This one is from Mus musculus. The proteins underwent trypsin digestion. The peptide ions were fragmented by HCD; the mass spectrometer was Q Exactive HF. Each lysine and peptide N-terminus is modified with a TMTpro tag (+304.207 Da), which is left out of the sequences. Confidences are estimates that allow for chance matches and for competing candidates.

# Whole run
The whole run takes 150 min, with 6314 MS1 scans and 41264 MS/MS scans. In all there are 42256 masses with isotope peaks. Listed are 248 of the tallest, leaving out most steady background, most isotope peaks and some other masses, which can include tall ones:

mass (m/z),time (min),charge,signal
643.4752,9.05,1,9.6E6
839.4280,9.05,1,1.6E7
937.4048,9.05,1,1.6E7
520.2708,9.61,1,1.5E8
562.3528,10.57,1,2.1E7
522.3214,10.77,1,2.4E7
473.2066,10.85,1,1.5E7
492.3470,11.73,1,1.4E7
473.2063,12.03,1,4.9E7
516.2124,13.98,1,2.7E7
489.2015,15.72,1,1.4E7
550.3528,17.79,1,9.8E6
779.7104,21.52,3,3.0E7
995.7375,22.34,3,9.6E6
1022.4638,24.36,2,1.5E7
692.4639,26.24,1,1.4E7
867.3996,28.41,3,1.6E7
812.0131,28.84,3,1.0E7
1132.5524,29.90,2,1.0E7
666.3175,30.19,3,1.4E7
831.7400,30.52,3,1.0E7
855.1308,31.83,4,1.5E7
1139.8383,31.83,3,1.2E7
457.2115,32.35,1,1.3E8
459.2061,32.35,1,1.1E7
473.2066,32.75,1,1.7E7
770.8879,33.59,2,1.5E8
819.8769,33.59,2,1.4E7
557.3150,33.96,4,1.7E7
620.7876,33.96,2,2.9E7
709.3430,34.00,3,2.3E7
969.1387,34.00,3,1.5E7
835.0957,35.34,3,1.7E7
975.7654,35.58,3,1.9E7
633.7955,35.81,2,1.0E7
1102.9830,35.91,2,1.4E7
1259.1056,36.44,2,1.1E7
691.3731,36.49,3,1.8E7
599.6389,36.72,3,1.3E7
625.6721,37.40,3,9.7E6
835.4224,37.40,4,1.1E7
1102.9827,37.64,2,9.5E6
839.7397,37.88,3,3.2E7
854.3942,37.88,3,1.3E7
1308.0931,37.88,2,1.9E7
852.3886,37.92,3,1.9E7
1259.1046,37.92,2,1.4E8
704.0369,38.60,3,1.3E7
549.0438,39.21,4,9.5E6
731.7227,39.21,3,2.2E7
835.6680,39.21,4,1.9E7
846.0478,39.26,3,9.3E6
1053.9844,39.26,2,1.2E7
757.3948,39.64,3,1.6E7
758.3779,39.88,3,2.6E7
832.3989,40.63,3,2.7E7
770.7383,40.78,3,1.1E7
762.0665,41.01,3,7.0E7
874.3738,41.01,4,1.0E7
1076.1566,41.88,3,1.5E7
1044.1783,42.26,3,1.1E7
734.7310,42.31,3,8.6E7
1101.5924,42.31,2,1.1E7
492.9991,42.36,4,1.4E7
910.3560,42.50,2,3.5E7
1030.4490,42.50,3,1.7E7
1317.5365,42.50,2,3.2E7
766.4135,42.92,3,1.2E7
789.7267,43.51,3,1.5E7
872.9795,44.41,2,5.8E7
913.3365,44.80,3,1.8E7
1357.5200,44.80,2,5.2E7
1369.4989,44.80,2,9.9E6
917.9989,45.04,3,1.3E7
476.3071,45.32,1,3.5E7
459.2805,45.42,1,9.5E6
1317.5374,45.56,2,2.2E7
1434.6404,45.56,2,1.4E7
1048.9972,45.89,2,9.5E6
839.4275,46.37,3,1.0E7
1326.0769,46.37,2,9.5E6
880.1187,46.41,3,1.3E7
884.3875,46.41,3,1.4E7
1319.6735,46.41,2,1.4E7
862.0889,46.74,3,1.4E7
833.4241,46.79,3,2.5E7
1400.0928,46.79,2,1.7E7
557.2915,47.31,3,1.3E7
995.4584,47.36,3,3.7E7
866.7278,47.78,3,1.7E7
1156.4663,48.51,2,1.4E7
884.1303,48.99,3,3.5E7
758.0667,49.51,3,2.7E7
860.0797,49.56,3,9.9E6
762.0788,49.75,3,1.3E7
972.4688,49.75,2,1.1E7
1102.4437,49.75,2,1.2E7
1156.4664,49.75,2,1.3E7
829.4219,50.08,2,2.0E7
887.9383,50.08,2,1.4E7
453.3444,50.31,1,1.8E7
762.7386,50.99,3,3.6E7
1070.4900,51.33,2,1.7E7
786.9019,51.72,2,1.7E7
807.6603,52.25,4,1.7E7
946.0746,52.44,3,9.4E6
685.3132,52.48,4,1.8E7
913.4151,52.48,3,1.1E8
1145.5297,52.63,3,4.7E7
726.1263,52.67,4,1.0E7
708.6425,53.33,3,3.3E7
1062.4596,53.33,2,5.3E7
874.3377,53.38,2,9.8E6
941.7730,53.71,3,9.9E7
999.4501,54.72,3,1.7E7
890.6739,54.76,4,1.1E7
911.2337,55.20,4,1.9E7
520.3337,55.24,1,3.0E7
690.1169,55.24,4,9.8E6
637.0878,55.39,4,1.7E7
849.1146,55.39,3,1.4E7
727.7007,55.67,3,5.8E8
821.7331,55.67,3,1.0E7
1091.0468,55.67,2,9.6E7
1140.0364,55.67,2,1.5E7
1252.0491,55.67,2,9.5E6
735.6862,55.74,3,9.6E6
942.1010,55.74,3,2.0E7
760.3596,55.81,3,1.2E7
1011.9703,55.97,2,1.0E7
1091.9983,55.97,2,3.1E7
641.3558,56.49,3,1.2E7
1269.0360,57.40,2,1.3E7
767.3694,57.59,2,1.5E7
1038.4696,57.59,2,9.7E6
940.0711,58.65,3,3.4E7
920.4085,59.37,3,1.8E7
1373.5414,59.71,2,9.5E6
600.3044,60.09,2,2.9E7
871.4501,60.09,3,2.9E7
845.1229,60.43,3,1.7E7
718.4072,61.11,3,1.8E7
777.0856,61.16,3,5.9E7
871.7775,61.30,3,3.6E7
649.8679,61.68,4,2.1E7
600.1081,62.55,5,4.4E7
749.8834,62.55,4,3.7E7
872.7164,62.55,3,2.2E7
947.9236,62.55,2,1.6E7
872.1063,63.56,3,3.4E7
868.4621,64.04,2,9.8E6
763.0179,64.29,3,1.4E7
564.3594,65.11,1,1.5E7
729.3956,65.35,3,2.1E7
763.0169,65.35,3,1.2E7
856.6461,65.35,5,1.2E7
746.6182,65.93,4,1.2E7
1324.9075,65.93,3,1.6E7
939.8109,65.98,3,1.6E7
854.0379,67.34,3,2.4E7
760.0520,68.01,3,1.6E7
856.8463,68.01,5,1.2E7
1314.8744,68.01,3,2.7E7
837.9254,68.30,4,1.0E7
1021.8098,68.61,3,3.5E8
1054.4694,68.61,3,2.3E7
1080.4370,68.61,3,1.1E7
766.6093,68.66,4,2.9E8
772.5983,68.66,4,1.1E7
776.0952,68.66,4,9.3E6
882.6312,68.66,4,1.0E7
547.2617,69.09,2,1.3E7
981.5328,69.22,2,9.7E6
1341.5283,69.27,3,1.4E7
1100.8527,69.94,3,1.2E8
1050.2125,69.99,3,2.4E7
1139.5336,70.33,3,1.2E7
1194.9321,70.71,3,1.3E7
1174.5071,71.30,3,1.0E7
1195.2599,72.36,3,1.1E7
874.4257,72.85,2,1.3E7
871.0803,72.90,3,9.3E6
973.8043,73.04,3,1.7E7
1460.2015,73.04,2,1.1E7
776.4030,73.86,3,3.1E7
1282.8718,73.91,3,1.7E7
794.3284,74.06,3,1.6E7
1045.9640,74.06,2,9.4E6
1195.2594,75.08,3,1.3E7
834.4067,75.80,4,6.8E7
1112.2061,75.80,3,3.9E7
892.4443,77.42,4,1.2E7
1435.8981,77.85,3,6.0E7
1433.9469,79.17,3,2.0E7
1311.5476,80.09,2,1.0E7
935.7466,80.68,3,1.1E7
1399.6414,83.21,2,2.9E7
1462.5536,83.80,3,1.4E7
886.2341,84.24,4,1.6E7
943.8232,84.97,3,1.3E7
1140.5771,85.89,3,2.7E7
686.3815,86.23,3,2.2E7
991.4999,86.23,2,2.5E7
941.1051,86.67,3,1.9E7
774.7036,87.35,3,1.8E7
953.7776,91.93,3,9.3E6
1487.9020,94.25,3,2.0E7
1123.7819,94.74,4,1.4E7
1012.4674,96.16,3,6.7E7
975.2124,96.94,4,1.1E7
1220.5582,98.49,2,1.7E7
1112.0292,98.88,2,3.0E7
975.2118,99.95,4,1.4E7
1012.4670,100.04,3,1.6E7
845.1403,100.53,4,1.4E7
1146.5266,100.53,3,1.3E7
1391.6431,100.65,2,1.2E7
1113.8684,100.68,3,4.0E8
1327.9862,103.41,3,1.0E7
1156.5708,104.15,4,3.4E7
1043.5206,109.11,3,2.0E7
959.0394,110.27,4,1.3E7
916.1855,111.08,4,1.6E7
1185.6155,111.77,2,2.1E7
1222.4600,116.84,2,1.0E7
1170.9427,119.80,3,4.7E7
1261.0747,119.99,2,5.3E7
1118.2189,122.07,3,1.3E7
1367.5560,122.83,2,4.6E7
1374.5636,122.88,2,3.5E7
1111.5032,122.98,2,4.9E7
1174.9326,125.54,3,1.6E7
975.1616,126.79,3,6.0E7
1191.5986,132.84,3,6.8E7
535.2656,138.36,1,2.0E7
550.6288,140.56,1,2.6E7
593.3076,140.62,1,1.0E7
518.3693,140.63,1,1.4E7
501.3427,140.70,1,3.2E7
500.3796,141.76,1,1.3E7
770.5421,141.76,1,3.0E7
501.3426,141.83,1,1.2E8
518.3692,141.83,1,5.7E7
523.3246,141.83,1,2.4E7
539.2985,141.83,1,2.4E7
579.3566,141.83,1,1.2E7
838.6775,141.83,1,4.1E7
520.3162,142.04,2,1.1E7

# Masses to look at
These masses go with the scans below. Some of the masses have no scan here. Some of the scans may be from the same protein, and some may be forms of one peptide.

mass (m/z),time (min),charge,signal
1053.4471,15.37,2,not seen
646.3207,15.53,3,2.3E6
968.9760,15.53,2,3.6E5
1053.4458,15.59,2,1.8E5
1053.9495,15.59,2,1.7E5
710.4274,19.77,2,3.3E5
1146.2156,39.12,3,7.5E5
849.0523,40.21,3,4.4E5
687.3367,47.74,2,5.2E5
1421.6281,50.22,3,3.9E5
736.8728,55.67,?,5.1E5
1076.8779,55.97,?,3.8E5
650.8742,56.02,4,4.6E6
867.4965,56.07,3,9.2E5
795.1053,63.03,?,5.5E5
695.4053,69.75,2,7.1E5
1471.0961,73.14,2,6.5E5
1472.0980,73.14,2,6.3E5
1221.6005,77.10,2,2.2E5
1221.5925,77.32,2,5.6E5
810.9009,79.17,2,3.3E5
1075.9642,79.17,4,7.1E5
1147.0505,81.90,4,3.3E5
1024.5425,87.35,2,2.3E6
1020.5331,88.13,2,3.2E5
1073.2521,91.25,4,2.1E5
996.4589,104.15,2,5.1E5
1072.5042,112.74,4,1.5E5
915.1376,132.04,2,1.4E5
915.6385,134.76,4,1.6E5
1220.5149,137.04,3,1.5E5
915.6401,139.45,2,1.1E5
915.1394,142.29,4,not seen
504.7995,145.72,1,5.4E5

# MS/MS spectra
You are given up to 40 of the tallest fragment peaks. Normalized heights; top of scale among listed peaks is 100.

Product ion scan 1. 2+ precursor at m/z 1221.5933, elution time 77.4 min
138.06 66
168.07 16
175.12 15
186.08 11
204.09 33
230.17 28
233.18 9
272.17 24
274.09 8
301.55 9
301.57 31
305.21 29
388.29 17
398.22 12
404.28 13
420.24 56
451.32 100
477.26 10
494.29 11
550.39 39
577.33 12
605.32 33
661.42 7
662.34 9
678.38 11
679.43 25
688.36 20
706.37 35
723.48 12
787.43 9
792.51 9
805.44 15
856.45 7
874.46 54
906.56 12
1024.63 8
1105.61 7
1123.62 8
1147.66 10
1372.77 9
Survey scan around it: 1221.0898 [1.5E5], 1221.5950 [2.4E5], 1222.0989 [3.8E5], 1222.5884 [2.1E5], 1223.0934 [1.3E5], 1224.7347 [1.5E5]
Peaks accounted for:
y1+	451.32
y2+	550.39
y3+	679.43
y4+	792.51
y5+	906.56
b1+	420.24
b2+	477.26
b3+	605.32
b4+	706.37
b5+	805.44
y3-H2O+	661.42
y8-H3PO4+	1147.66
y10-H3PO4+	1372.77
b4-H2O+	688.36
b5-H2O+	787.43
b6-H3PO4+	874.46
a3+	577.33
a4+	678.38
tag ion	305.21
First choice: DGQTVS(ph)PQS(ph)ATNLEVK (0.60); alternatively DGQTVS(ph)PQSAT(ph)NLEVK (0.40)
Too few site-determining ions to place the modification firmly.
Protein: Electroneutral sodium bicarbonate exchanger 1 (Slc4a8, Q8JZR6)

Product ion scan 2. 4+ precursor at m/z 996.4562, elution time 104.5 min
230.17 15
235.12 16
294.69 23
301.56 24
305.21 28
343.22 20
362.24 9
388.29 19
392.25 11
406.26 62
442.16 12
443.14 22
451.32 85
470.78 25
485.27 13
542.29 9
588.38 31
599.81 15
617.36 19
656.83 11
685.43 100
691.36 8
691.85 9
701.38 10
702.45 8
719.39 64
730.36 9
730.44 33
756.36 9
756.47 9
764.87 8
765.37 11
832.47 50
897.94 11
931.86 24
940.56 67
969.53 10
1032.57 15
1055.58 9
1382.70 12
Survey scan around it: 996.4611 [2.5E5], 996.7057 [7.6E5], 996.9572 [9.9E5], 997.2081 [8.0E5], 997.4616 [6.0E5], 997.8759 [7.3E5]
Peaks accounted for:
y1+	451.32
y2+	588.38
y2++	294.69
y3+	685.43
y3++	343.22
y4+	756.47
y6+	940.56
y6++	470.78
y7+	1055.58
y10++	691.36
b1+	406.26
b4+	719.39
b5+	832.47
b6+	969.53
b6++	485.27
b7++	542.29
b8++	599.81
b9++	656.83
b10++	730.36
b4-H2O+	701.38
b11-H3PO4++	764.87
int HP	235.12
int PNDD	442.16
tag ion	305.21
b11-H3PO4++ 13C	765.37
First choice: TPSELHNDNFS(ph)LSTIAEGS(ph)HPNDDPSAPHK (0.35); alternatively TPSELHNDNFS(ph)LS(ph)TIAEGSHPNDDPSAPHK (0.30); alternatively TPSELHNDNFS(ph)LST(ph)IAEGSHPNDDPSAPHK (0.25)
Too few site-determining ions to place the modification firmly.
Protein: Isoform 2 of Chondroitin sulfate proteoglycan 5 (Cspg5, Q71M36-2)

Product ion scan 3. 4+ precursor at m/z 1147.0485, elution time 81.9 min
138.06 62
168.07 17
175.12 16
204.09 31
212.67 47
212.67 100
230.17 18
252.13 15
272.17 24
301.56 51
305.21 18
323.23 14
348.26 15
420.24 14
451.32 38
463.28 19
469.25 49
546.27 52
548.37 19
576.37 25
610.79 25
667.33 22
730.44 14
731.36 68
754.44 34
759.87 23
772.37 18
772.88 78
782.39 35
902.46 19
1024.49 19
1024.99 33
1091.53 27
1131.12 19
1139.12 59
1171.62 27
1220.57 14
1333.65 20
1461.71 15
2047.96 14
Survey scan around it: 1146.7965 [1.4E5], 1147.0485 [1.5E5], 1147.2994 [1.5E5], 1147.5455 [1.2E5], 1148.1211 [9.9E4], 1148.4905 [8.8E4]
Peaks accounted for:
y1+	175.12
b1+	420.24
b7+	1091.53
b7++	546.27
b8+	1220.57
b8++	610.79
b9+	1333.65
b9++	667.33
b10+	1461.71
b10++	731.36
b13++	902.46
b15+	2047.96
b15++	1024.49
y4-H3PO4+	469.25
b11-H2O++	772.88
tag ion	305.21
b15++ 13C	1024.99
First choice: DRPSESDELQTIQEDPTAAS(ph)GGLDVM(ox)ASQKRPS(ph)QR isolated at M+1 (0.35); alternatively DRPSESDELQTIQEDPTAASGGLDVM(ox)AS(ph)QKRPS(ph)QR isolated at M+1 (0.30); alternatively DRPSESDELQTIQEDPT(ph)AASGGLDVM(ox)ASQKRPS(ph)QR isolated at M+1 (0.20)
Too few site-determining ions to place the modification firmly.
Protein: Myelin basic protein (Mbp, P04370)

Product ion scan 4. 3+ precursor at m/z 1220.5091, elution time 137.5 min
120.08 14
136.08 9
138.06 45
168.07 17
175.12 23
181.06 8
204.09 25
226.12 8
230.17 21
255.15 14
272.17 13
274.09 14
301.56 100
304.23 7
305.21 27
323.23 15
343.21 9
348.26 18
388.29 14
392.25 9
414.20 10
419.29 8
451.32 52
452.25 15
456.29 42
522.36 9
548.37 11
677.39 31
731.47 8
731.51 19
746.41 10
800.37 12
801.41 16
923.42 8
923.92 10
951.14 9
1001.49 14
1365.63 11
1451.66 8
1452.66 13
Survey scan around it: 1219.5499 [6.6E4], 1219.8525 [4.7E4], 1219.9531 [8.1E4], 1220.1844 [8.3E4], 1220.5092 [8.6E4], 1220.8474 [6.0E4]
Peaks accounted for:
y1+	175.12
y2+	272.17
y3+	343.21
y4+	456.29
y7+	801.41
y9+	1001.49
y13+	1451.66
b3+	677.39
y2-NH3+	255.15
y16-NH3++	923.42
b4-H3PO4+	746.41
F immonium	120.08
Y immonium	136.08
tag ion	305.21
y16-NH3++ 13C	923.92
y13+ 13C	1452.66
First choice: RTDS(ph)THSSNES(ph)EYTFSSEFAETEDIAPR isolated at M+2 (0.10); alternatively RTDST(ph)HS(ph)SN(deam)ESEYTFSSEFAETEDIAPR isolated at M+1 (0.10); alternatively RTDS(ph)THS(ph)SNESEYTFSSEFAETEDIAPR isolated at M+2 (0.10); alternatively RTDS(ph)THSS(ph)NESEYTFSSEFAETEDIAPR isolated at M+2 (0.05)
Protein: Unconventional myosin-Va (Myo5a, Q99104), if the peptide is right

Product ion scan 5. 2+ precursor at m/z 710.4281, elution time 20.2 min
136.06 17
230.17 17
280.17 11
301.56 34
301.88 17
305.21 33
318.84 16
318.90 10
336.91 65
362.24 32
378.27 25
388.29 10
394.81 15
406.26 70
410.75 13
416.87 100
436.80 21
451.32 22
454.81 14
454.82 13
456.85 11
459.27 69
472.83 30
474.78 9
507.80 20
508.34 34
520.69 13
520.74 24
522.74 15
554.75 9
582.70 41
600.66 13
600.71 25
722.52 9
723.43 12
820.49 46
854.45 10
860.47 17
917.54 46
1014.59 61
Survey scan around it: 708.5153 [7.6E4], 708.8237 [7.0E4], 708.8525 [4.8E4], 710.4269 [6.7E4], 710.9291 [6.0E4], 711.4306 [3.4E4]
Peaks accounted for:
y1+	451.32
y2+	508.34
y4+	723.43
y5+	820.49
y5++	410.75
y6+	917.54
y6++	459.27
y7+	1014.59
y7++	507.80
b1+	406.26
a1+	378.27
tag ion	305.21
First choice: TPPPSQGK (0.99)
Protein: Myelin basic protein (Mbp, P04370)

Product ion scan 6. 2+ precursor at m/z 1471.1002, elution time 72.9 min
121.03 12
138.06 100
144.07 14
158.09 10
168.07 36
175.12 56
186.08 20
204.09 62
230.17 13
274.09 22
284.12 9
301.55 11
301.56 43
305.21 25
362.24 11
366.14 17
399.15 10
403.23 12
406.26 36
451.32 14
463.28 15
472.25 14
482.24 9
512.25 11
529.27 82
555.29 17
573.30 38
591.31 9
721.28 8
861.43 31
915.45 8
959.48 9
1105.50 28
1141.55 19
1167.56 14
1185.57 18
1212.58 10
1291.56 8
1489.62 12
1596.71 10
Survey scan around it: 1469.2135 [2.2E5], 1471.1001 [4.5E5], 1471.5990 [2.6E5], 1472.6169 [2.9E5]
Peaks accounted for:
y1+	175.12
y3+	403.23
b1+	406.26
b2+	463.28
b6+	861.43
b8+	1105.50
b10+	1291.56
y1-NH3+	158.09
y4-H3PO4+	472.25
y5-H3PO4+	573.30
y9-H3PO4+	959.48
y11-H3PO4+	1185.57
b12-H3PO4+	1489.62
int PGE	284.12
int PGED	399.15
tag ion	305.21
First choice: TGPGEDEDGEDT(ph)APESALDTS(ph)LDR (0.95)
Protein: Inverted formin-2 (Inf2, Q0GNC1)

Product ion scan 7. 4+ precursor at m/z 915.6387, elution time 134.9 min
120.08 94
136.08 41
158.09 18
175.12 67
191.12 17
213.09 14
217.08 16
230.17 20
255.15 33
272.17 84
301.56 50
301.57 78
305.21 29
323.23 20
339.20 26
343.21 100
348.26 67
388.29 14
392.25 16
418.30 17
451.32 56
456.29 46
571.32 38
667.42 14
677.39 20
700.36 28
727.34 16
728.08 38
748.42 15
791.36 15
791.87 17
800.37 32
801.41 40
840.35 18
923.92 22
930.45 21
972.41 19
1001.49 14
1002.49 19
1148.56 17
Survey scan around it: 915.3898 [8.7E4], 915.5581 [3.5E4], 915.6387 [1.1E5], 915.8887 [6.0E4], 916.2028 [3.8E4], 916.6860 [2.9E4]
Peaks accounted for: none
First choice: no reliable match

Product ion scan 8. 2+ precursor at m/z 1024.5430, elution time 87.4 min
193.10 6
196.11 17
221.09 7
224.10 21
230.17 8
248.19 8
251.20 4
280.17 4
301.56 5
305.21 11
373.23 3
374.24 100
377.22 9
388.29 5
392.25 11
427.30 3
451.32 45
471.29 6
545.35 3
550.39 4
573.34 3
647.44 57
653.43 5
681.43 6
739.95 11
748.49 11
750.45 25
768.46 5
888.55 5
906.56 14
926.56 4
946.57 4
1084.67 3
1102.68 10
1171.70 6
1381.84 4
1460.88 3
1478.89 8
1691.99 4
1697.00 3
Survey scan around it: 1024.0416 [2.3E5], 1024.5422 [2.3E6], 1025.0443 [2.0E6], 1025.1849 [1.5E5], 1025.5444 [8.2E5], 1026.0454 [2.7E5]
Peaks accounted for:
y1+	451.32
y2+	550.39
y3+	647.44
y4+	748.49
y6+	906.56
y8+	1102.68
y6-H2O+	888.55
y8-H2O+	1084.67
y9-H3PO4+	1171.70
y11-H3PO4+	1381.84
y12-H3PO4+	1478.89
y12-H3PO4++	739.95
b2-H3PO4+	471.29
b4-H3PO4+	681.43
tag ion	305.21
First choice: S(ph)PPLS(ph)PVGTTPVK (0.98)
Protein: Ashwin (Q922M7)

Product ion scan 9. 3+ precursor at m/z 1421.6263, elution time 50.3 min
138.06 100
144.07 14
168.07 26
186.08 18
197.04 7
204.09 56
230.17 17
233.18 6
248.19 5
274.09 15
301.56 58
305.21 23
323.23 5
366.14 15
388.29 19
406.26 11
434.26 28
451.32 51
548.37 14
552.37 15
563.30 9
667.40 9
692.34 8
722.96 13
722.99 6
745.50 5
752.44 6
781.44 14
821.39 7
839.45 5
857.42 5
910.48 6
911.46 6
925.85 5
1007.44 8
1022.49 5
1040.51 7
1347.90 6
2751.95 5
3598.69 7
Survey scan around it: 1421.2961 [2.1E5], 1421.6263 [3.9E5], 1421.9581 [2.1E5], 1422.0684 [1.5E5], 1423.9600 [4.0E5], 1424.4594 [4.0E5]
Peaks accounted for:
y1+	451.32
y3+	667.40
y5+	781.44
y6+	910.48
b1+	434.26
b2+	563.30
b3+	692.34
b4+	821.39
b6+	1007.44
y7-NH3+	1022.49
a1+	406.26
tag ion	305.21
First choice: EEEEEGQEEEEEEDEGVKS(ph)DQAEEGGSEK isolated at M+1 (0.85)
Protein: Neurofilament medium polypeptide (Nefm, P08553)

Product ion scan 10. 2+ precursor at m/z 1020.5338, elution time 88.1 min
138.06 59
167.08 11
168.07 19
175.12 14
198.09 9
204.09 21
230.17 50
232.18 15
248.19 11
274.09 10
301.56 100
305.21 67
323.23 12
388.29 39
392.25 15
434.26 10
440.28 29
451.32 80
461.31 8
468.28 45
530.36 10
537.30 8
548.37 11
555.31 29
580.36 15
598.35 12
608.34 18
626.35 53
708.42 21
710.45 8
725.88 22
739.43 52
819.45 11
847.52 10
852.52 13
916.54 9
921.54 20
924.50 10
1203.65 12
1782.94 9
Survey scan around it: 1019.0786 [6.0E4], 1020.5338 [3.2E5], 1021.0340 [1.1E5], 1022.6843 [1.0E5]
Peaks accounted for:
y1+	451.32
y2+	580.36
y3+	708.42
y5+	924.50
b1+	468.28
b2+	555.31
b3+	626.35
b4+	739.43
b5+	852.52
y4-H2O+	819.45
y8-H3PO4+	1203.65
b2-H2O+	537.30
b3-H2O+	608.34
b6-H3PO4+	921.54
a1+	440.28
a3+	598.35
tag ion	305.21
First choice: YSALLS(ph)PSEQEK (0.98)
Protein: Arf-GAP with coiled-coil, ANK repeat and PH domain-containing protein 2 (Acap2, Q6ZQK5)

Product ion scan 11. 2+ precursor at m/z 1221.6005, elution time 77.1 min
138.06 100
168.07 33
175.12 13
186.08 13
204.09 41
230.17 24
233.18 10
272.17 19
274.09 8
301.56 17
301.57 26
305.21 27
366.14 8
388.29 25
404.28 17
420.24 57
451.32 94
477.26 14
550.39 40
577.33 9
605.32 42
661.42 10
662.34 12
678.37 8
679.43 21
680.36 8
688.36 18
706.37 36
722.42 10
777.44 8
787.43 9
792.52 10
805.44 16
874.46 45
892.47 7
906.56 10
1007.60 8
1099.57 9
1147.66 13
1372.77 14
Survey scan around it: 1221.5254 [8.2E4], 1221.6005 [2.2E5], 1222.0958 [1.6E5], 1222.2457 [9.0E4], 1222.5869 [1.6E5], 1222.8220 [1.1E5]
Peaks accounted for:
y1+	451.32
y2+	550.39
y3+	679.43
y4+	792.52
y5+	906.56
y6+	1007.60
b1+	420.24
b2+	477.26
b3+	605.32
b4+	706.37
b5+	805.44
y3-H2O+	661.42
y8-H3PO4+	1147.66
y10-H3PO4+	1372.77
b4-H2O+	688.36
b5-H2O+	787.43
b6-H3PO4+	874.46
b8-H3PO4+	1099.57
a3+	577.33
a4+	678.37
a5+	777.44
tag ion	305.21
First choice: DGQTVS(ph)PQS(ph)ATNLEVK (0.90); alternatively DGQTVS(ph)PQSAT(ph)NLEVK (0.05)
Too few site-determining ions to place the modification firmly.
Protein: Electroneutral sodium bicarbonate exchanger 1 (Slc4a8, Q8JZR6)

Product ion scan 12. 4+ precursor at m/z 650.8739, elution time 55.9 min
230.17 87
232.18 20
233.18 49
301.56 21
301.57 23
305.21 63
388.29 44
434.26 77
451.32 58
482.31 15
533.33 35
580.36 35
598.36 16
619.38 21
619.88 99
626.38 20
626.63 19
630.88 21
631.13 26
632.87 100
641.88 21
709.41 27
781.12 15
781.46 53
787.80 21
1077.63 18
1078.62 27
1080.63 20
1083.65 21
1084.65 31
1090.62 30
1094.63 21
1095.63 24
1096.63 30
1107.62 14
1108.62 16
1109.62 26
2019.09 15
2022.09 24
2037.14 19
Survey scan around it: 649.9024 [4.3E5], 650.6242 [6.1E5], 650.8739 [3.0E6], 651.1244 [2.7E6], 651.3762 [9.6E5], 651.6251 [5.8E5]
Peaks accounted for:
y1+	451.32
y2+	580.36
y3+	709.41
y5++	619.88
b1+	434.26
b2+	533.33
b5++	598.36
b6-H3PO4++	632.87
precursor-H3PO4++++	626.38
tag ion	305.21
precursor-H3PO4++++ 13C	626.63
First choice: EVTKES(ph)PKEEK (0.98)
Protein: Neurofilament medium polypeptide (Nefm, P08553)

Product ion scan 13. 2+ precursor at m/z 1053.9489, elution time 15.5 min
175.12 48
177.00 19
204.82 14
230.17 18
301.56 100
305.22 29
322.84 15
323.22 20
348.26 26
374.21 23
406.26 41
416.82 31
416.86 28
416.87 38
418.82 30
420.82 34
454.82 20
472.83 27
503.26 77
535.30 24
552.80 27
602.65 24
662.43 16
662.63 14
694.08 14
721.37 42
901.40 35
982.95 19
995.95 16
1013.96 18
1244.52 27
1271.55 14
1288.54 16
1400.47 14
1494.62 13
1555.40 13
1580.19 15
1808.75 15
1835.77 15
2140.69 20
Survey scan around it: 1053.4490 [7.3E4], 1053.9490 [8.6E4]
Peaks accounted for:
y1+	175.12
y3+	374.21
y4+	503.26
y8+	901.40
b1+	406.26
b2+	535.30
b4+	721.37
tag ion	305.22
First choice: TEADS(ph)TSEGPEDEAQR isolated at M+1 (0.50); alternatively TEADST(ph)SEGPEDEAQR isolated at M+1 (0.20); alternatively TEADSTS(ph)EGPEDEAQR isolated at M+1 (0.15)
Too few site-determining ions to place the modification firmly.
Protein: Inverted formin-2 (Inf2, Q0GNC1)

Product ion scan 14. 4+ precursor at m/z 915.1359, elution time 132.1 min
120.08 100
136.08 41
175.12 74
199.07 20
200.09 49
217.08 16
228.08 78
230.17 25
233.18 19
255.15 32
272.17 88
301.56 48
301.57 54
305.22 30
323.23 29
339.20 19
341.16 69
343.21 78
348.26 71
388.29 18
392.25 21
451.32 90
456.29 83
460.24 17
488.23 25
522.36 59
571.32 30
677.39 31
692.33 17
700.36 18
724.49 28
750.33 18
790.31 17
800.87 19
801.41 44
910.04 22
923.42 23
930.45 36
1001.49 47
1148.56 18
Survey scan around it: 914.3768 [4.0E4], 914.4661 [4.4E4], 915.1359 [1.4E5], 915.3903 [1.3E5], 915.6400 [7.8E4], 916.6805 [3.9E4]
Peaks accounted for:
y1+	175.12
y2+	272.17
y3+	343.21
y4+	456.29
y5+	571.32
y6+	700.36
y7+	801.41
y8+	930.45
y9+	1001.49
y10+	1148.56
b3+	677.39
b3++	339.20
b10++	790.31
y2-NH3+	255.15
y16-NH3++	923.42
int TD-H2O	199.07
int TD	217.08
F immonium	120.08
Y immonium	136.08
tag ion	305.22
First choice: RTDS(ph)THS(ph)SNESEYTFSSEFAETEDIAPR (0.05); alternatively RTDS(ph)T(ph)HSSNESEYTFSSEFAETEDIAPR (0.05); alternatively RTDS(ph)THSS(ph)NESEYTFSSEFAETEDIAPR (0.05); alternatively RTDST(ph)HSS(ph)NESEYTFSSEFAETEDIAPR (0.05)
Too few site-determining ions to place the modification firmly.
Protein: Unconventional myosin-Va (Myo5a, Q99104), if the peptide is right

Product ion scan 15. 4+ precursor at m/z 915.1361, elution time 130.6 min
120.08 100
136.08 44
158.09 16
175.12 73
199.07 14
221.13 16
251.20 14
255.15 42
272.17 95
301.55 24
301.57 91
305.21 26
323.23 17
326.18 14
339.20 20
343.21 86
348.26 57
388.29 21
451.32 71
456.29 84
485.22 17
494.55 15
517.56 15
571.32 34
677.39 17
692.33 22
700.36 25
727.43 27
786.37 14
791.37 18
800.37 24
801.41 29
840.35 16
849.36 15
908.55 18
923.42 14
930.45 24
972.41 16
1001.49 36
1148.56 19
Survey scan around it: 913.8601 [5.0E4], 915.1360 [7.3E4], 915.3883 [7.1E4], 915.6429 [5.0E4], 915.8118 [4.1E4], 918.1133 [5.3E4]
Peaks accounted for:
y1+	175.12
y2+	272.17
y3+	343.21
y4+	456.29
y5+	571.32
y6+	700.36
y7+	801.41
y8+	930.45
y9+	1001.49
y10+	1148.56
b3+	677.39
b3++	339.20
y1-NH3+	158.09
y2-NH3+	255.15
y3-NH3+	326.18
y14-NH3++	791.37
y16-NH3++	923.42
b12-H3PO4++	849.36
F immonium	120.08
Y immonium	136.08
tag ion	305.21
First choice: RTDS(ph)THS(ph)SNESEYTFSSEFAETEDIAPR (0.10); alternatively RTDS(ph)THSS(ph)NESEYTFSSEFAETEDIAPR (0.10); alternatively RTDS(ph)THSSNES(ph)EYTFSSEFAETEDIAPR (0.10); alternatively RTDST(ph)HS(ph)SNESEYTFSSEFAETEDIAPR (0.10)
Too few site-determining ions to place the modification firmly.
Protein: Unconventional myosin-Va (Myo5a, Q99104), if the peptide is right

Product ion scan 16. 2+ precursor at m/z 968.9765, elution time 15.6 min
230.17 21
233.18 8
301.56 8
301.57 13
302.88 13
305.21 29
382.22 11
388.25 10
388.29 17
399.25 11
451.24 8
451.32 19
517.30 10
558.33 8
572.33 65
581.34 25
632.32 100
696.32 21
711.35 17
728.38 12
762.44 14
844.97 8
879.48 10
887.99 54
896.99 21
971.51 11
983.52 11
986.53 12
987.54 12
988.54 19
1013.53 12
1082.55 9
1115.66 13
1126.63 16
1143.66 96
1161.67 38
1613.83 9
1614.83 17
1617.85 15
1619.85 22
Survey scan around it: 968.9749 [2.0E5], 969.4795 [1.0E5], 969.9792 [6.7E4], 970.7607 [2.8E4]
Peaks accounted for:
y1+	451.32
b3+	696.32
y4-H3PO4+	762.44
y7-H3PO4+	1143.66
y7-H3PO4++	572.33
b2-CH4SO+	517.30
b3-CH4SO+	632.32
b6-CH4SO+	1013.53
int PQR	382.22
tag ion	305.21
First choice: M(ox)EDPQRS(ph)QNK (0.90)
Protein: Ephexin-1 (Ngef, Q8CHT1)

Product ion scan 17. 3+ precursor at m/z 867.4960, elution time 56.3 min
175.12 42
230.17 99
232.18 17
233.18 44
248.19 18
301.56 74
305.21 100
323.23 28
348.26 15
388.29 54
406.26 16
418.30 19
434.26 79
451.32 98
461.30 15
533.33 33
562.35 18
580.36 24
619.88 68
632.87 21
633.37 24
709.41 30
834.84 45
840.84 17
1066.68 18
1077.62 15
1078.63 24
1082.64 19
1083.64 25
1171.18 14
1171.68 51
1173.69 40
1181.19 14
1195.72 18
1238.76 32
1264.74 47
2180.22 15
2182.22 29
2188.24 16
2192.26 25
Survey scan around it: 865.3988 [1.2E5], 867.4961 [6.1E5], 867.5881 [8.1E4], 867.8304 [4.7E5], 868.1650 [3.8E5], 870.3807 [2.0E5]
The same neutral mass as scan 12, at another charge and at about the same time. The peaks in common include that scan's b1+, b2+, y1+, y2+, y3+ and y5++.
Peaks accounted for:
y1+	451.32
y2+	580.36
y3+	709.41
y5+	1238.76
y5++	619.88
b1+	434.26
b2+	533.33
b4+	1066.68
b5+	1195.72
y2-H2O+	562.35
b6-H3PO4+	1264.74
b6-H3PO4++	632.87
a1+	406.26
precursor-H3PO4+++	834.84
tag ion	305.21
b6-H3PO4++ 13C	633.37
First choice: EVTKES(ph)PKEEK (0.99)
Protein: Neurofilament medium polypeptide (Nefm, P08553)

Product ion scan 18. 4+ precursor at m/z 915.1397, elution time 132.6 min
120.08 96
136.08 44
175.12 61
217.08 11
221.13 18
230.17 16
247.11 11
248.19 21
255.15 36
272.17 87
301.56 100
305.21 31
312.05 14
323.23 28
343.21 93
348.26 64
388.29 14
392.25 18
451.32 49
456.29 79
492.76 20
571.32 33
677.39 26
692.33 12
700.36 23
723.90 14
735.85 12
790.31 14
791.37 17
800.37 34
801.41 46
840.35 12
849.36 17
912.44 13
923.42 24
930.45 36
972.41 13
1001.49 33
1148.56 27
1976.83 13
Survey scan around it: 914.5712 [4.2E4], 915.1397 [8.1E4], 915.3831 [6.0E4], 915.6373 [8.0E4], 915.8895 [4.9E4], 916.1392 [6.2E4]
Peaks accounted for:
y1+	175.12
y2+	272.17
y3+	343.21
y4+	456.29
y5+	571.32
y6+	700.36
y7+	801.41
y8+	930.45
y9+	1001.49
y10+	1148.56
b3+	677.39
b10++	790.31
y2-NH3+	255.15
y8-H2O+	912.44
y16-NH3++	923.42
b6-H3PO4++	492.76
b12-H3PO4++	849.36
int TD	217.08
F immonium	120.08
Y immonium	136.08
tag ion	305.21
First choice: RTDS(ph)THSS(ph)NESEYTFSSEFAETEDIAPR (0.25); alternatively RTDS(ph)THS(ph)SNESEYTFSSEFAETEDIAPR (0.25); alternatively RTDST(ph)HSS(ph)NESEYTFSSEFAETEDIAPR (0.20); alternatively RTDST(ph)HS(ph)SNESEYTFSSEFAETEDIAPR (0.20)
Too few site-determining ions to place the modification firmly.
Protein: Unconventional myosin-Va (Myo5a, Q99104)

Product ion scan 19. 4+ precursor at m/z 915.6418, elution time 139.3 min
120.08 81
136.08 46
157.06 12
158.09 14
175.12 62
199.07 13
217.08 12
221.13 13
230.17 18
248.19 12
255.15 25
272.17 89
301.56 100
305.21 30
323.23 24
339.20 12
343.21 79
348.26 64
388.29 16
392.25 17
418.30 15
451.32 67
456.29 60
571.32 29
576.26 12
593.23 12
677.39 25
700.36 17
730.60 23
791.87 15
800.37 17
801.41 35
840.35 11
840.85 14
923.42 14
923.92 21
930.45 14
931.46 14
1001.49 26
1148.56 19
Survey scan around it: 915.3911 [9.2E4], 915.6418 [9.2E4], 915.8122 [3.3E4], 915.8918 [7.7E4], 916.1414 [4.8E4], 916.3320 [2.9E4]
Peaks accounted for:
y1+	175.12
y2+	272.17
y3+	343.21
y4+	456.29
y5+	571.32
y6+	700.36
y7+	801.41
y8+	930.45
y9+	1001.49
y10+	1148.56
b3+	677.39
b3++	339.20
y1-NH3+	158.09
y2-NH3+	255.15
y16-NH3++	923.42
b7-H3PO4++	576.26
int TD-H2O	199.07
int TD	217.08
F immonium	120.08
Y immonium	136.08
tag ion	305.21
y16-NH3++ 13C	923.92
y8+ 13C	931.46
First choice: RTDS(ph)THS(ph)SNESEYTFSSEFAETEDIAPR isolated at M+2 (0.15); alternatively RTDS(ph)T(ph)HSSNESEYTFSSEFAETEDIAPR isolated at M+2 (0.15); alternatively RTDST(ph)HS(ph)SNESEYTFSSEFAETEDIAPR isolated at M+2 (0.15)
Too few site-determining ions to place the modification firmly.
Protein: Unconventional myosin-Va (Myo5a, Q99104), if the peptide is right

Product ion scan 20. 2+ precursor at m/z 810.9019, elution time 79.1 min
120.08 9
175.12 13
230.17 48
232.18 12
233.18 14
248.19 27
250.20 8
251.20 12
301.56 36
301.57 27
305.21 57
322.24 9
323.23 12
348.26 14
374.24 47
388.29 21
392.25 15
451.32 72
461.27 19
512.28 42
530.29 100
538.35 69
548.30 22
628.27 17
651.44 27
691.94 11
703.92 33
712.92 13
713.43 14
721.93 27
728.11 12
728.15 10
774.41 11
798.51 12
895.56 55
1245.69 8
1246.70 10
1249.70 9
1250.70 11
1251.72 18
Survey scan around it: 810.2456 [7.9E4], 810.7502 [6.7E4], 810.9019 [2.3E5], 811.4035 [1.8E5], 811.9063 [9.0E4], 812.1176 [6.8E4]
Peaks accounted for:
y1+	451.32
y2+	538.35
y3+	651.44
y4+	798.51
y5+	895.56
b1+	392.25
b2-H3PO4+	461.27
b3-H3PO4+	628.27
F immonium	120.08
tag ion	305.21
First choice: SS(ph)S(ph)PFLSK (0.75); alternatively S(ph)SS(ph)PFLSK (0.20)
Too few site-determining ions to place the modification firmly.
Protein: Cyclin-dependent kinase 12 (Cdk12, Q14AX6)

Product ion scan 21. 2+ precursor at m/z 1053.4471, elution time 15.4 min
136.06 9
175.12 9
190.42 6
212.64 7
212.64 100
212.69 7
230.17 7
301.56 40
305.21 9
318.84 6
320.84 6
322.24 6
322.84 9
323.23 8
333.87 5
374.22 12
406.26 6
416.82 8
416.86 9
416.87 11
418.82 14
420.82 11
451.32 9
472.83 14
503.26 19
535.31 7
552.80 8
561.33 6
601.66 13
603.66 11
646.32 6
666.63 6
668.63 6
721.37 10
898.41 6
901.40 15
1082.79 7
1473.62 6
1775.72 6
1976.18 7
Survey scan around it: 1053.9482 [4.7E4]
Peaks accounted for:
y1+	175.12
y3+	374.22
y4+	503.26
y8+	901.40
b1+	406.26
b2+	535.31
b4+	721.37
y14-H3PO4+	1473.62
tag ion	305.21
First choice: TEADS(ph)TSEGPEDEAQR (0.55); alternatively TEADSTS(ph)EGPEDEAQR (0.20); alternatively TEADST(ph)SEGPEDEAQR (0.15)
Too few site-determining ions to place the modification firmly.
Protein: Inverted formin-2 (Inf2, Q0GNC1)

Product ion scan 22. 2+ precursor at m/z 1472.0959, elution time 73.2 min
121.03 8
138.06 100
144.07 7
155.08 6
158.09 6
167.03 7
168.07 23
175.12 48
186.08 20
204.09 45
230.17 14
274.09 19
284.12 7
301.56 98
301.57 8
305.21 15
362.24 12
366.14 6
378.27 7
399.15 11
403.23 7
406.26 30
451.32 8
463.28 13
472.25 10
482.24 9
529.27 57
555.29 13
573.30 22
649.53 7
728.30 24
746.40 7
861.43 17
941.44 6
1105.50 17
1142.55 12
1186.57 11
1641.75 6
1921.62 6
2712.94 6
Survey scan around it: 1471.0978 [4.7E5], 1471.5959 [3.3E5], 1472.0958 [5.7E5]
Peaks accounted for:
y1+	175.12
y3+	403.23
b1+	406.26
b2+	463.28
b5+	746.40
b6+	861.43
b8+	1105.50
y1-NH3+	158.09
y4-H3PO4+	472.25
y5-H3PO4+	573.30
a1+	378.27
int PGE	284.12
int PGED	399.15
tag ion	305.21
First choice: TGPGEDEDGEDT(ph)APESALDTS(ph)LDR isolated at M+2 (0.65); alternatively TGPGEDEDGEDTAPES(ph)ALDTS(ph)LDR isolated at M+2 (0.20)
Too few site-determining ions to place the modification firmly.
Protein: Inverted formin-2 (Inf2, Q0GNC1)

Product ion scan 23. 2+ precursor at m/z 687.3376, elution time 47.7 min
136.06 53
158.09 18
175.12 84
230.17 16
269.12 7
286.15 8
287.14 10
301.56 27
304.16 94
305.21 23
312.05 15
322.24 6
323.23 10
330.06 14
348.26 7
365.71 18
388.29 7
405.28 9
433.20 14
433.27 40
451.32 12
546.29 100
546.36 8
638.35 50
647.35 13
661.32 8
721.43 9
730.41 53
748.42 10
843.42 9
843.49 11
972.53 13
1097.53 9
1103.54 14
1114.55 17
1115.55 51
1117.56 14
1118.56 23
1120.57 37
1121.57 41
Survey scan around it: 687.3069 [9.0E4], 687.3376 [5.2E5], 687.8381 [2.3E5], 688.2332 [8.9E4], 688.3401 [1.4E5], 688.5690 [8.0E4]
Peaks accounted for:
y1+	175.12
y2+	304.16
y3+	433.20
y4+	546.29
y5+	661.32
b1+	433.27
b2+	546.36
y1-NH3+	158.09
y2-H2O+	286.15
y2-NH3+	287.14
y7-H3PO4+	843.42
b4-H3PO4+	730.41
b5-H3PO4+	843.49
b6-H3PO4+	972.53
a1+	405.28
precursor-H3PO4++	638.35
tag ion	305.21
First choice: QLS(ph)DIEER (0.99)
Protein: Neurofilament medium polypeptide (Nefm, P08553)

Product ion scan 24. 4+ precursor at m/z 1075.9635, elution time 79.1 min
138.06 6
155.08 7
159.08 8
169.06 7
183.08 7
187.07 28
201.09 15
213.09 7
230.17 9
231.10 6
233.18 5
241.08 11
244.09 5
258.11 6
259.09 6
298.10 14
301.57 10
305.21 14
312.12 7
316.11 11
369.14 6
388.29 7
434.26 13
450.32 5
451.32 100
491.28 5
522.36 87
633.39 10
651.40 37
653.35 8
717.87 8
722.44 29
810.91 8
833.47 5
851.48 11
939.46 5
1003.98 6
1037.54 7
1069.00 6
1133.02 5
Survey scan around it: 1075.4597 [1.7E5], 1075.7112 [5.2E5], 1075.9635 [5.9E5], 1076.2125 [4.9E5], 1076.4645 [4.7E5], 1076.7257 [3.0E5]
Peaks accounted for:
y1+	451.32
y2+	522.36
y3+	651.40
y4+	722.44
y5+	851.48
y7+	1037.54
b1+	434.26
b2+	491.28
y3-H2O+	633.39
y5-H2O+	833.47
int EG-CO	159.08
int EG-H2O	169.06
int EA-H2O	183.08
int EG	187.07
int EA	201.09
int ET-H2O	213.09
int ET	231.10
int EE-H2O	241.08
int GEG	244.09
int EQ	258.11
int EE	259.09
int EGE-H2O	298.10
int EGE	316.11
tag ion	305.21
First choice: EGS(ph)S(ph)EKDEGEQEEEEGETEAEGEGEEAEAK isolated at M+1 (0.40); alternatively EGS(ph)SEKDEGEQEEEEGET(ph)EAEGEGEEAEAK isolated at M+1 (0.25); alternatively EGSS(ph)EKDEGEQEEEEGET(ph)EAEGEGEEAEAK isolated at M+1 (0.20)
Too few site-determining ions to place the modification firmly.
Protein: Neurofilament medium polypeptide (Nefm, P08553)

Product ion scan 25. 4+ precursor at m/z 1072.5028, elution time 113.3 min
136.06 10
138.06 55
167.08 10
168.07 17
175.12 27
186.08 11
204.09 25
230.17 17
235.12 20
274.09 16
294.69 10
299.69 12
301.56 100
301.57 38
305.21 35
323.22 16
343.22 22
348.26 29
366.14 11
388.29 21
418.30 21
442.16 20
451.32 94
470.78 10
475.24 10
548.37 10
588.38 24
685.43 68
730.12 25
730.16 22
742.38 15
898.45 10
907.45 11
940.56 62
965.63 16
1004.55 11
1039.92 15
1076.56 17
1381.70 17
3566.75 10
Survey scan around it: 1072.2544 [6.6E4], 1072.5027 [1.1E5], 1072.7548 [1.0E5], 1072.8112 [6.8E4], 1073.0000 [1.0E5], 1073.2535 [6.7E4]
Peaks accounted for:
y1+	451.32
y2+	588.38
y2++	294.69
y3+	685.43
y3++	343.22
y6+	940.56
y6++	470.78
y10+	1381.70
b6-H3PO4+	1004.55
b10-H3PO4++	742.38
int PNDD	442.16
tag ion	305.21
First choice: FRT(ph)PSELHNDNFS(ph)LSTIAEGSHPNDDPSAPHK isolated at M+1 (0.10); alternatively FRT(ph)PSELHNDNFSLS(ph)TIAEGSHPNDDPSAPHK isolated at M+1 (0.10); alternatively FRT(ph)PSELHNDNFSLSTIAEGS(ph)HPNDDPSAPHK isolated at M+1 (0.10); alternatively FRT(ph)PSELHNDNFSLST(ph)IAEGSHPNDDPSAPHK isolated at M+1 (0.10)
Too few site-determining ions to place the modification firmly.
Protein: Isoform 2 of Chondroitin sulfate proteoglycan 5 (Cspg5, Q71M36-2), if the peptide is right

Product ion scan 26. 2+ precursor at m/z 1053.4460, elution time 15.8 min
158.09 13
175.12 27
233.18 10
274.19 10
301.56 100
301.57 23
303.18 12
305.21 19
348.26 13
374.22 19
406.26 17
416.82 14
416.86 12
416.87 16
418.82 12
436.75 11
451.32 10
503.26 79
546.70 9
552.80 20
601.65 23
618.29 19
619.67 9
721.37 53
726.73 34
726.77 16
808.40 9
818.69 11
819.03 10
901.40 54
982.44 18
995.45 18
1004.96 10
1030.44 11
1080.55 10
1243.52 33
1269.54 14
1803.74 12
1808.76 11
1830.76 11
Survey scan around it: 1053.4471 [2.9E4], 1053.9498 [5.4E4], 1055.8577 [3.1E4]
Peaks accounted for:
y1+	175.12
y2+	303.18
y3+	374.22
y4+	503.26
y5+	618.29
y8+	901.40
y9+	1030.44
b1+	406.26
b4+	721.37
b5+	808.40
y1-NH3+	158.09
tag ion	305.21
First choice: TEADSTS(ph)EGPEDEAQR (0.50); alternatively TEADST(ph)SEGPEDEAQR (0.45)
Too few site-determining ions to place the modification firmly.
Protein: Inverted formin-2 (Inf2, Q0GNC1)

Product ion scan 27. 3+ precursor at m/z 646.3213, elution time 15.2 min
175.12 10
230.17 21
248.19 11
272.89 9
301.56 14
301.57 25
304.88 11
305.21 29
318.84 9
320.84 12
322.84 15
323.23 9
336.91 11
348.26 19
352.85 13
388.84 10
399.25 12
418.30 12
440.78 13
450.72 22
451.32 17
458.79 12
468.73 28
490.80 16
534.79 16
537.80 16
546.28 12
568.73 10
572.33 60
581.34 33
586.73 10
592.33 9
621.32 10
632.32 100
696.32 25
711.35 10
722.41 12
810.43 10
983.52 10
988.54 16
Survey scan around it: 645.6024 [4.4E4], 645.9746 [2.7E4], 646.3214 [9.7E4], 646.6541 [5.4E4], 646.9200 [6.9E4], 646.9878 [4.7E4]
Peaks accounted for:
y1+	451.32
y7++	621.32
b3+	696.32
y7-H3PO4++	572.33
b3-CH4SO+	632.32
tag ion	305.21
First choice: M(ox)EDPQRS(ph)QNK (0.60)
Protein: Ephexin-1 (Ngef, Q8CHT1), if the peptide is right

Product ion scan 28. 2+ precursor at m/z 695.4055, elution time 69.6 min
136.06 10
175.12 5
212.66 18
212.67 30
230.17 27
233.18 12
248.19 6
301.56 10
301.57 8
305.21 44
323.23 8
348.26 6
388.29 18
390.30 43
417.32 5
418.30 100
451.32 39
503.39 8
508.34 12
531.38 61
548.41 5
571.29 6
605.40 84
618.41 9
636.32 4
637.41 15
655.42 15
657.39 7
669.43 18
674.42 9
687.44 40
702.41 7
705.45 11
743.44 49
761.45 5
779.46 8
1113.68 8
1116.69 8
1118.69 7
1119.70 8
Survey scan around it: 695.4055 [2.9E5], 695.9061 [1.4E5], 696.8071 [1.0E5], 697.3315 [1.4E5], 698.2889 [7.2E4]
Peaks accounted for:
y1+	451.32
y2+	508.34
y3+	605.40
b1+	418.30
b2+	531.38
b3+	618.41
y4-H3PO4+	674.42
y5-H3PO4+	761.45
b4-H3PO4+	687.44
a1+	390.30
a2+	503.39
tag ion	305.21
First choice: LLSS(ph)PGK (0.99)
Protein: Electroneutral sodium bicarbonate exchanger 1 (Slc4a8, Q8JZR6)

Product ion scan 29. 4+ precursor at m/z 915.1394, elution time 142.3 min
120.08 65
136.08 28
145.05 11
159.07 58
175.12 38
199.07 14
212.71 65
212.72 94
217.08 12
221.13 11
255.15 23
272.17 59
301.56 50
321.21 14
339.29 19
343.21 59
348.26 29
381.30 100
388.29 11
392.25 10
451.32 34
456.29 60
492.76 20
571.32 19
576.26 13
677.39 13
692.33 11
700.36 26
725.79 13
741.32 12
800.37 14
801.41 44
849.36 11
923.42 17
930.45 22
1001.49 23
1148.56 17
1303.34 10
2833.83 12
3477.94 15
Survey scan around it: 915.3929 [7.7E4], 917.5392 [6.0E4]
Peaks accounted for:
y1+	175.12
y2+	272.17
y3+	343.21
y4+	456.29
y5+	571.32
y6+	700.36
y7+	801.41
y8+	930.45
y9+	1001.49
y10+	1148.56
b3+	677.39
b9++	725.79
y2-NH3+	255.15
y16-NH3++	923.42
b6-H3PO4++	492.76
b7-H3PO4++	576.26
b10-H3PO4++	741.32
b12-H3PO4++	849.36
int TD-H2O	199.07
int TD	217.08
F immonium	120.08
Y immonium	136.08
First choice: RTDS(ph)THS(ph)SNESEYTFSSEFAETEDIAPR (0.50); alternatively RTDST(ph)HS(ph)SNESEYTFSSEFAETEDIAPR (0.40)
Too few site-determining ions to place the modification firmly.
Protein: Unconventional myosin-Va (Myo5a, Q99104)

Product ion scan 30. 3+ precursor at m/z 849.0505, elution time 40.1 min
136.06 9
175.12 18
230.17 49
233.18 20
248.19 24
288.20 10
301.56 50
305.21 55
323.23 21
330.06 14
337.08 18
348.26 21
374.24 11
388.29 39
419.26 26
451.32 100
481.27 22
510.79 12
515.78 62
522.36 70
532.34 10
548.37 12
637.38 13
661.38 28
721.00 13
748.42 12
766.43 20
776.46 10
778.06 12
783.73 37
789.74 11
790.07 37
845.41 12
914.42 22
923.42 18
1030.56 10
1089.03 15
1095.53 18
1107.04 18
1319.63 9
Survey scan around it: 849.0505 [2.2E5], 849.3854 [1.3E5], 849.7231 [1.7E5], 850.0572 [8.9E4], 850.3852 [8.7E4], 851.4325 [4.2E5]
Peaks accounted for:
y1+	451.32
y2+	522.36
y3+	637.38
y4+	766.43
b1+	419.26
b2+	532.34
b3+	661.38
b4+	748.42
b6++	481.27
y9-H3PO4+	1319.63
b7-H3PO4+	1030.56
b7-H3PO4++	515.78
tag ion	305.21
First choice: NLESGRS(ph)PS(ph)EEEEDAK (0.98)
Protein: Rho guanine nucleotide exchange factor 28 (Arhgef28, P97433)

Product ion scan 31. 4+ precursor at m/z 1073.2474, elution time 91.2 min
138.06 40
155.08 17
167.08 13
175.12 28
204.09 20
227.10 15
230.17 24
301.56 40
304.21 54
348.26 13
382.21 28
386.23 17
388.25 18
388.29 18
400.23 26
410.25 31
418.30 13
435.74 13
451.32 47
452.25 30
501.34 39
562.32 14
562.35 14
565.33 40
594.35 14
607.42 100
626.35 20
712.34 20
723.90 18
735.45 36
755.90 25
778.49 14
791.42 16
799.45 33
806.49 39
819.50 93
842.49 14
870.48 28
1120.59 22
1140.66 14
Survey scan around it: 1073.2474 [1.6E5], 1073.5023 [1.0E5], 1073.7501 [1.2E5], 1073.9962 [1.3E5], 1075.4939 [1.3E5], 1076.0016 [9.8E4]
Peaks accounted for:
y1+	175.12
y2+	607.42
y2++	304.21
y4+	819.50
y4++	410.25
y7+	1120.59
b1+	452.25
b2+	565.33
b4+	799.45
b4++	400.23
b5+	870.48
b5++	435.74
b8++	562.32
b9++	626.35
b11++	755.90
b12++	791.42
b2-CH4SO+	501.34
b4-CH4SO+	735.45
b5-CH4SO+	806.49
a5+	842.49
int PG	155.08
int PE	227.10
int PGVQ	382.21
First choice: M(ox)LPHAPGVQMQAIPEDAVHEDS(ph)GDEDGEDPDKR (0.90)
Protein: Histone deacetylase 2 (Hdac2, P70288)

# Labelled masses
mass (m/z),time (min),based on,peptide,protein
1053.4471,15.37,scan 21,TEADS(ph)TSEGPEDEAQR (site uncertain),Inf2
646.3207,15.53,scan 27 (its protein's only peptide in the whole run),M(ox)EDPQRS(ph)QNK (uncertain),"Ngef, if the peptide is right (rests on one peptide)"
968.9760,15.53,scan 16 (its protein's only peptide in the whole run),M(ox)EDPQRS(ph)QNK,Ngef (rests on one peptide)
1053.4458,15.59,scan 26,TEADSTS(ph)EGPEDEAQR (site uncertain),Inf2
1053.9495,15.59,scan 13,TEADS(ph)TSEGPEDEAQR isolated at M+1 (site uncertain),Inf2
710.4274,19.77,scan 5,TPPPSQGK,Mbp
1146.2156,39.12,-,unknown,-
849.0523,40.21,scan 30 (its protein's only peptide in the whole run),NLESGRS(ph)PS(ph)EEEEDAK,Arhgef28 (rests on one peptide)
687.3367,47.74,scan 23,QLS(ph)DIEER,Nefm
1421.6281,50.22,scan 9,EEEEEGQEEEEEEDEGVKS(ph)DQAEEGGSEK isolated at M+1,Nefm
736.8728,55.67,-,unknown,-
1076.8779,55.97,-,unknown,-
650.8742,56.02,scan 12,EVTKES(ph)PKEEK,Nefm
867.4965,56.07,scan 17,EVTKES(ph)PKEEK,Nefm
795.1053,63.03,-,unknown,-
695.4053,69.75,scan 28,LLSS(ph)PGK,Slc4a8
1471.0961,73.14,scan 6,TGPGEDEDGEDT(ph)APESALDTS(ph)LDR,Inf2
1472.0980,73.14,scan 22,TGPGEDEDGEDT(ph)APESALDTS(ph)LDR isolated at M+2 (site uncertain),Inf2
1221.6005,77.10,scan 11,DGQTVS(ph)PQS(ph)ATNLEVK (site uncertain),Slc4a8
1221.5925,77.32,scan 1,DGQTVS(ph)PQS(ph)ATNLEVK (site uncertain),Slc4a8
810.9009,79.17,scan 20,SS(ph)S(ph)PFLSK (site uncertain),Cdk12
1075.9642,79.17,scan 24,EGS(ph)S(ph)EKDEGEQEEEEGETEAEGEGEEAEAK isolated at M+1 (site uncertain),Nefm
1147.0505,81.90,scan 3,DRPSESDELQTIQEDPTAAS(ph)GGLDVM(ox)ASQKRPS(ph)QR isolated at M+1 (site uncertain),Mbp
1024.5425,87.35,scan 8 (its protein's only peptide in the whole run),S(ph)PPLS(ph)PVGTTPVK,Ashwin (Q922M7) (rests on one peptide)
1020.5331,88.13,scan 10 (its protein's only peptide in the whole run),YSALLS(ph)PSEQEK,Acap2 (rests on one peptide)
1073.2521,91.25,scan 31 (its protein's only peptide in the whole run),M(ox)LPHAPGVQMQAIPEDAVHEDS(ph)GDEDGEDPDKR,Hdac2 (rests on one peptide)
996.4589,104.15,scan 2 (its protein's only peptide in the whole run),TPSELHNDNFS(ph)LSTIAEGS(ph)HPNDDPSAPHK (site uncertain),Cspg5 (rests on one peptide)
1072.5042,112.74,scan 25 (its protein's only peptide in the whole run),FRT(ph)PSELHNDNFS(ph)LSTIAEGSHPNDDPSAPHK isolated at M+1 (only a guess),"Cspg5, if the peptide is right (rests on one peptide)"
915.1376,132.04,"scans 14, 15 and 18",RTDS(ph)THSS(ph)NESEYTFSSEFAETEDIAPR (site uncertain),Myo5a
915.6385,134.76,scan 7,unknown,-
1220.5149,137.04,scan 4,RTDS(ph)THSSNES(ph)EYTFSSEFAETEDIAPR isolated at M+2 (only a guess),"Myo5a, if the peptide is right"
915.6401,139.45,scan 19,RTDS(ph)THS(ph)SNESEYTFSSEFAETEDIAPR isolated at M+2 (only a guess),"Myo5a, if the peptide is right"
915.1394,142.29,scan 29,RTDS(ph)THS(ph)SNESEYTFSSEFAETEDIAPR (site uncertain),Myo5a
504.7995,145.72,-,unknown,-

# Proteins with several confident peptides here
- Scans 1, 11 and 28: 2 peptides of Electroneutral sodium bicarbonate exchanger 1 (Slc4a8, Q8JZR6). These scans cover residues 254-269 and 1043-1049 of its 1089 residues.
- Scans 3 and 5: 2 peptides of Myelin basic protein (Mbp, P04370). These scans cover residues 109-143 and 229-236 of its 250 residues.
- Scans 6, 13, 21, 22 and 26: 2 peptides of Inverted formin-2 (Inf2, Q0GNC1). These scans cover residues 1168-1183 and 1192-1215 of its 1273 residues.
- Scans 9, 12, 17, 23 and 24: 4 peptides of Neurofilament medium polypeptide (Nefm, P08553). These scans cover residues 342-349, 519-577 and 640-650 of its 848 residues.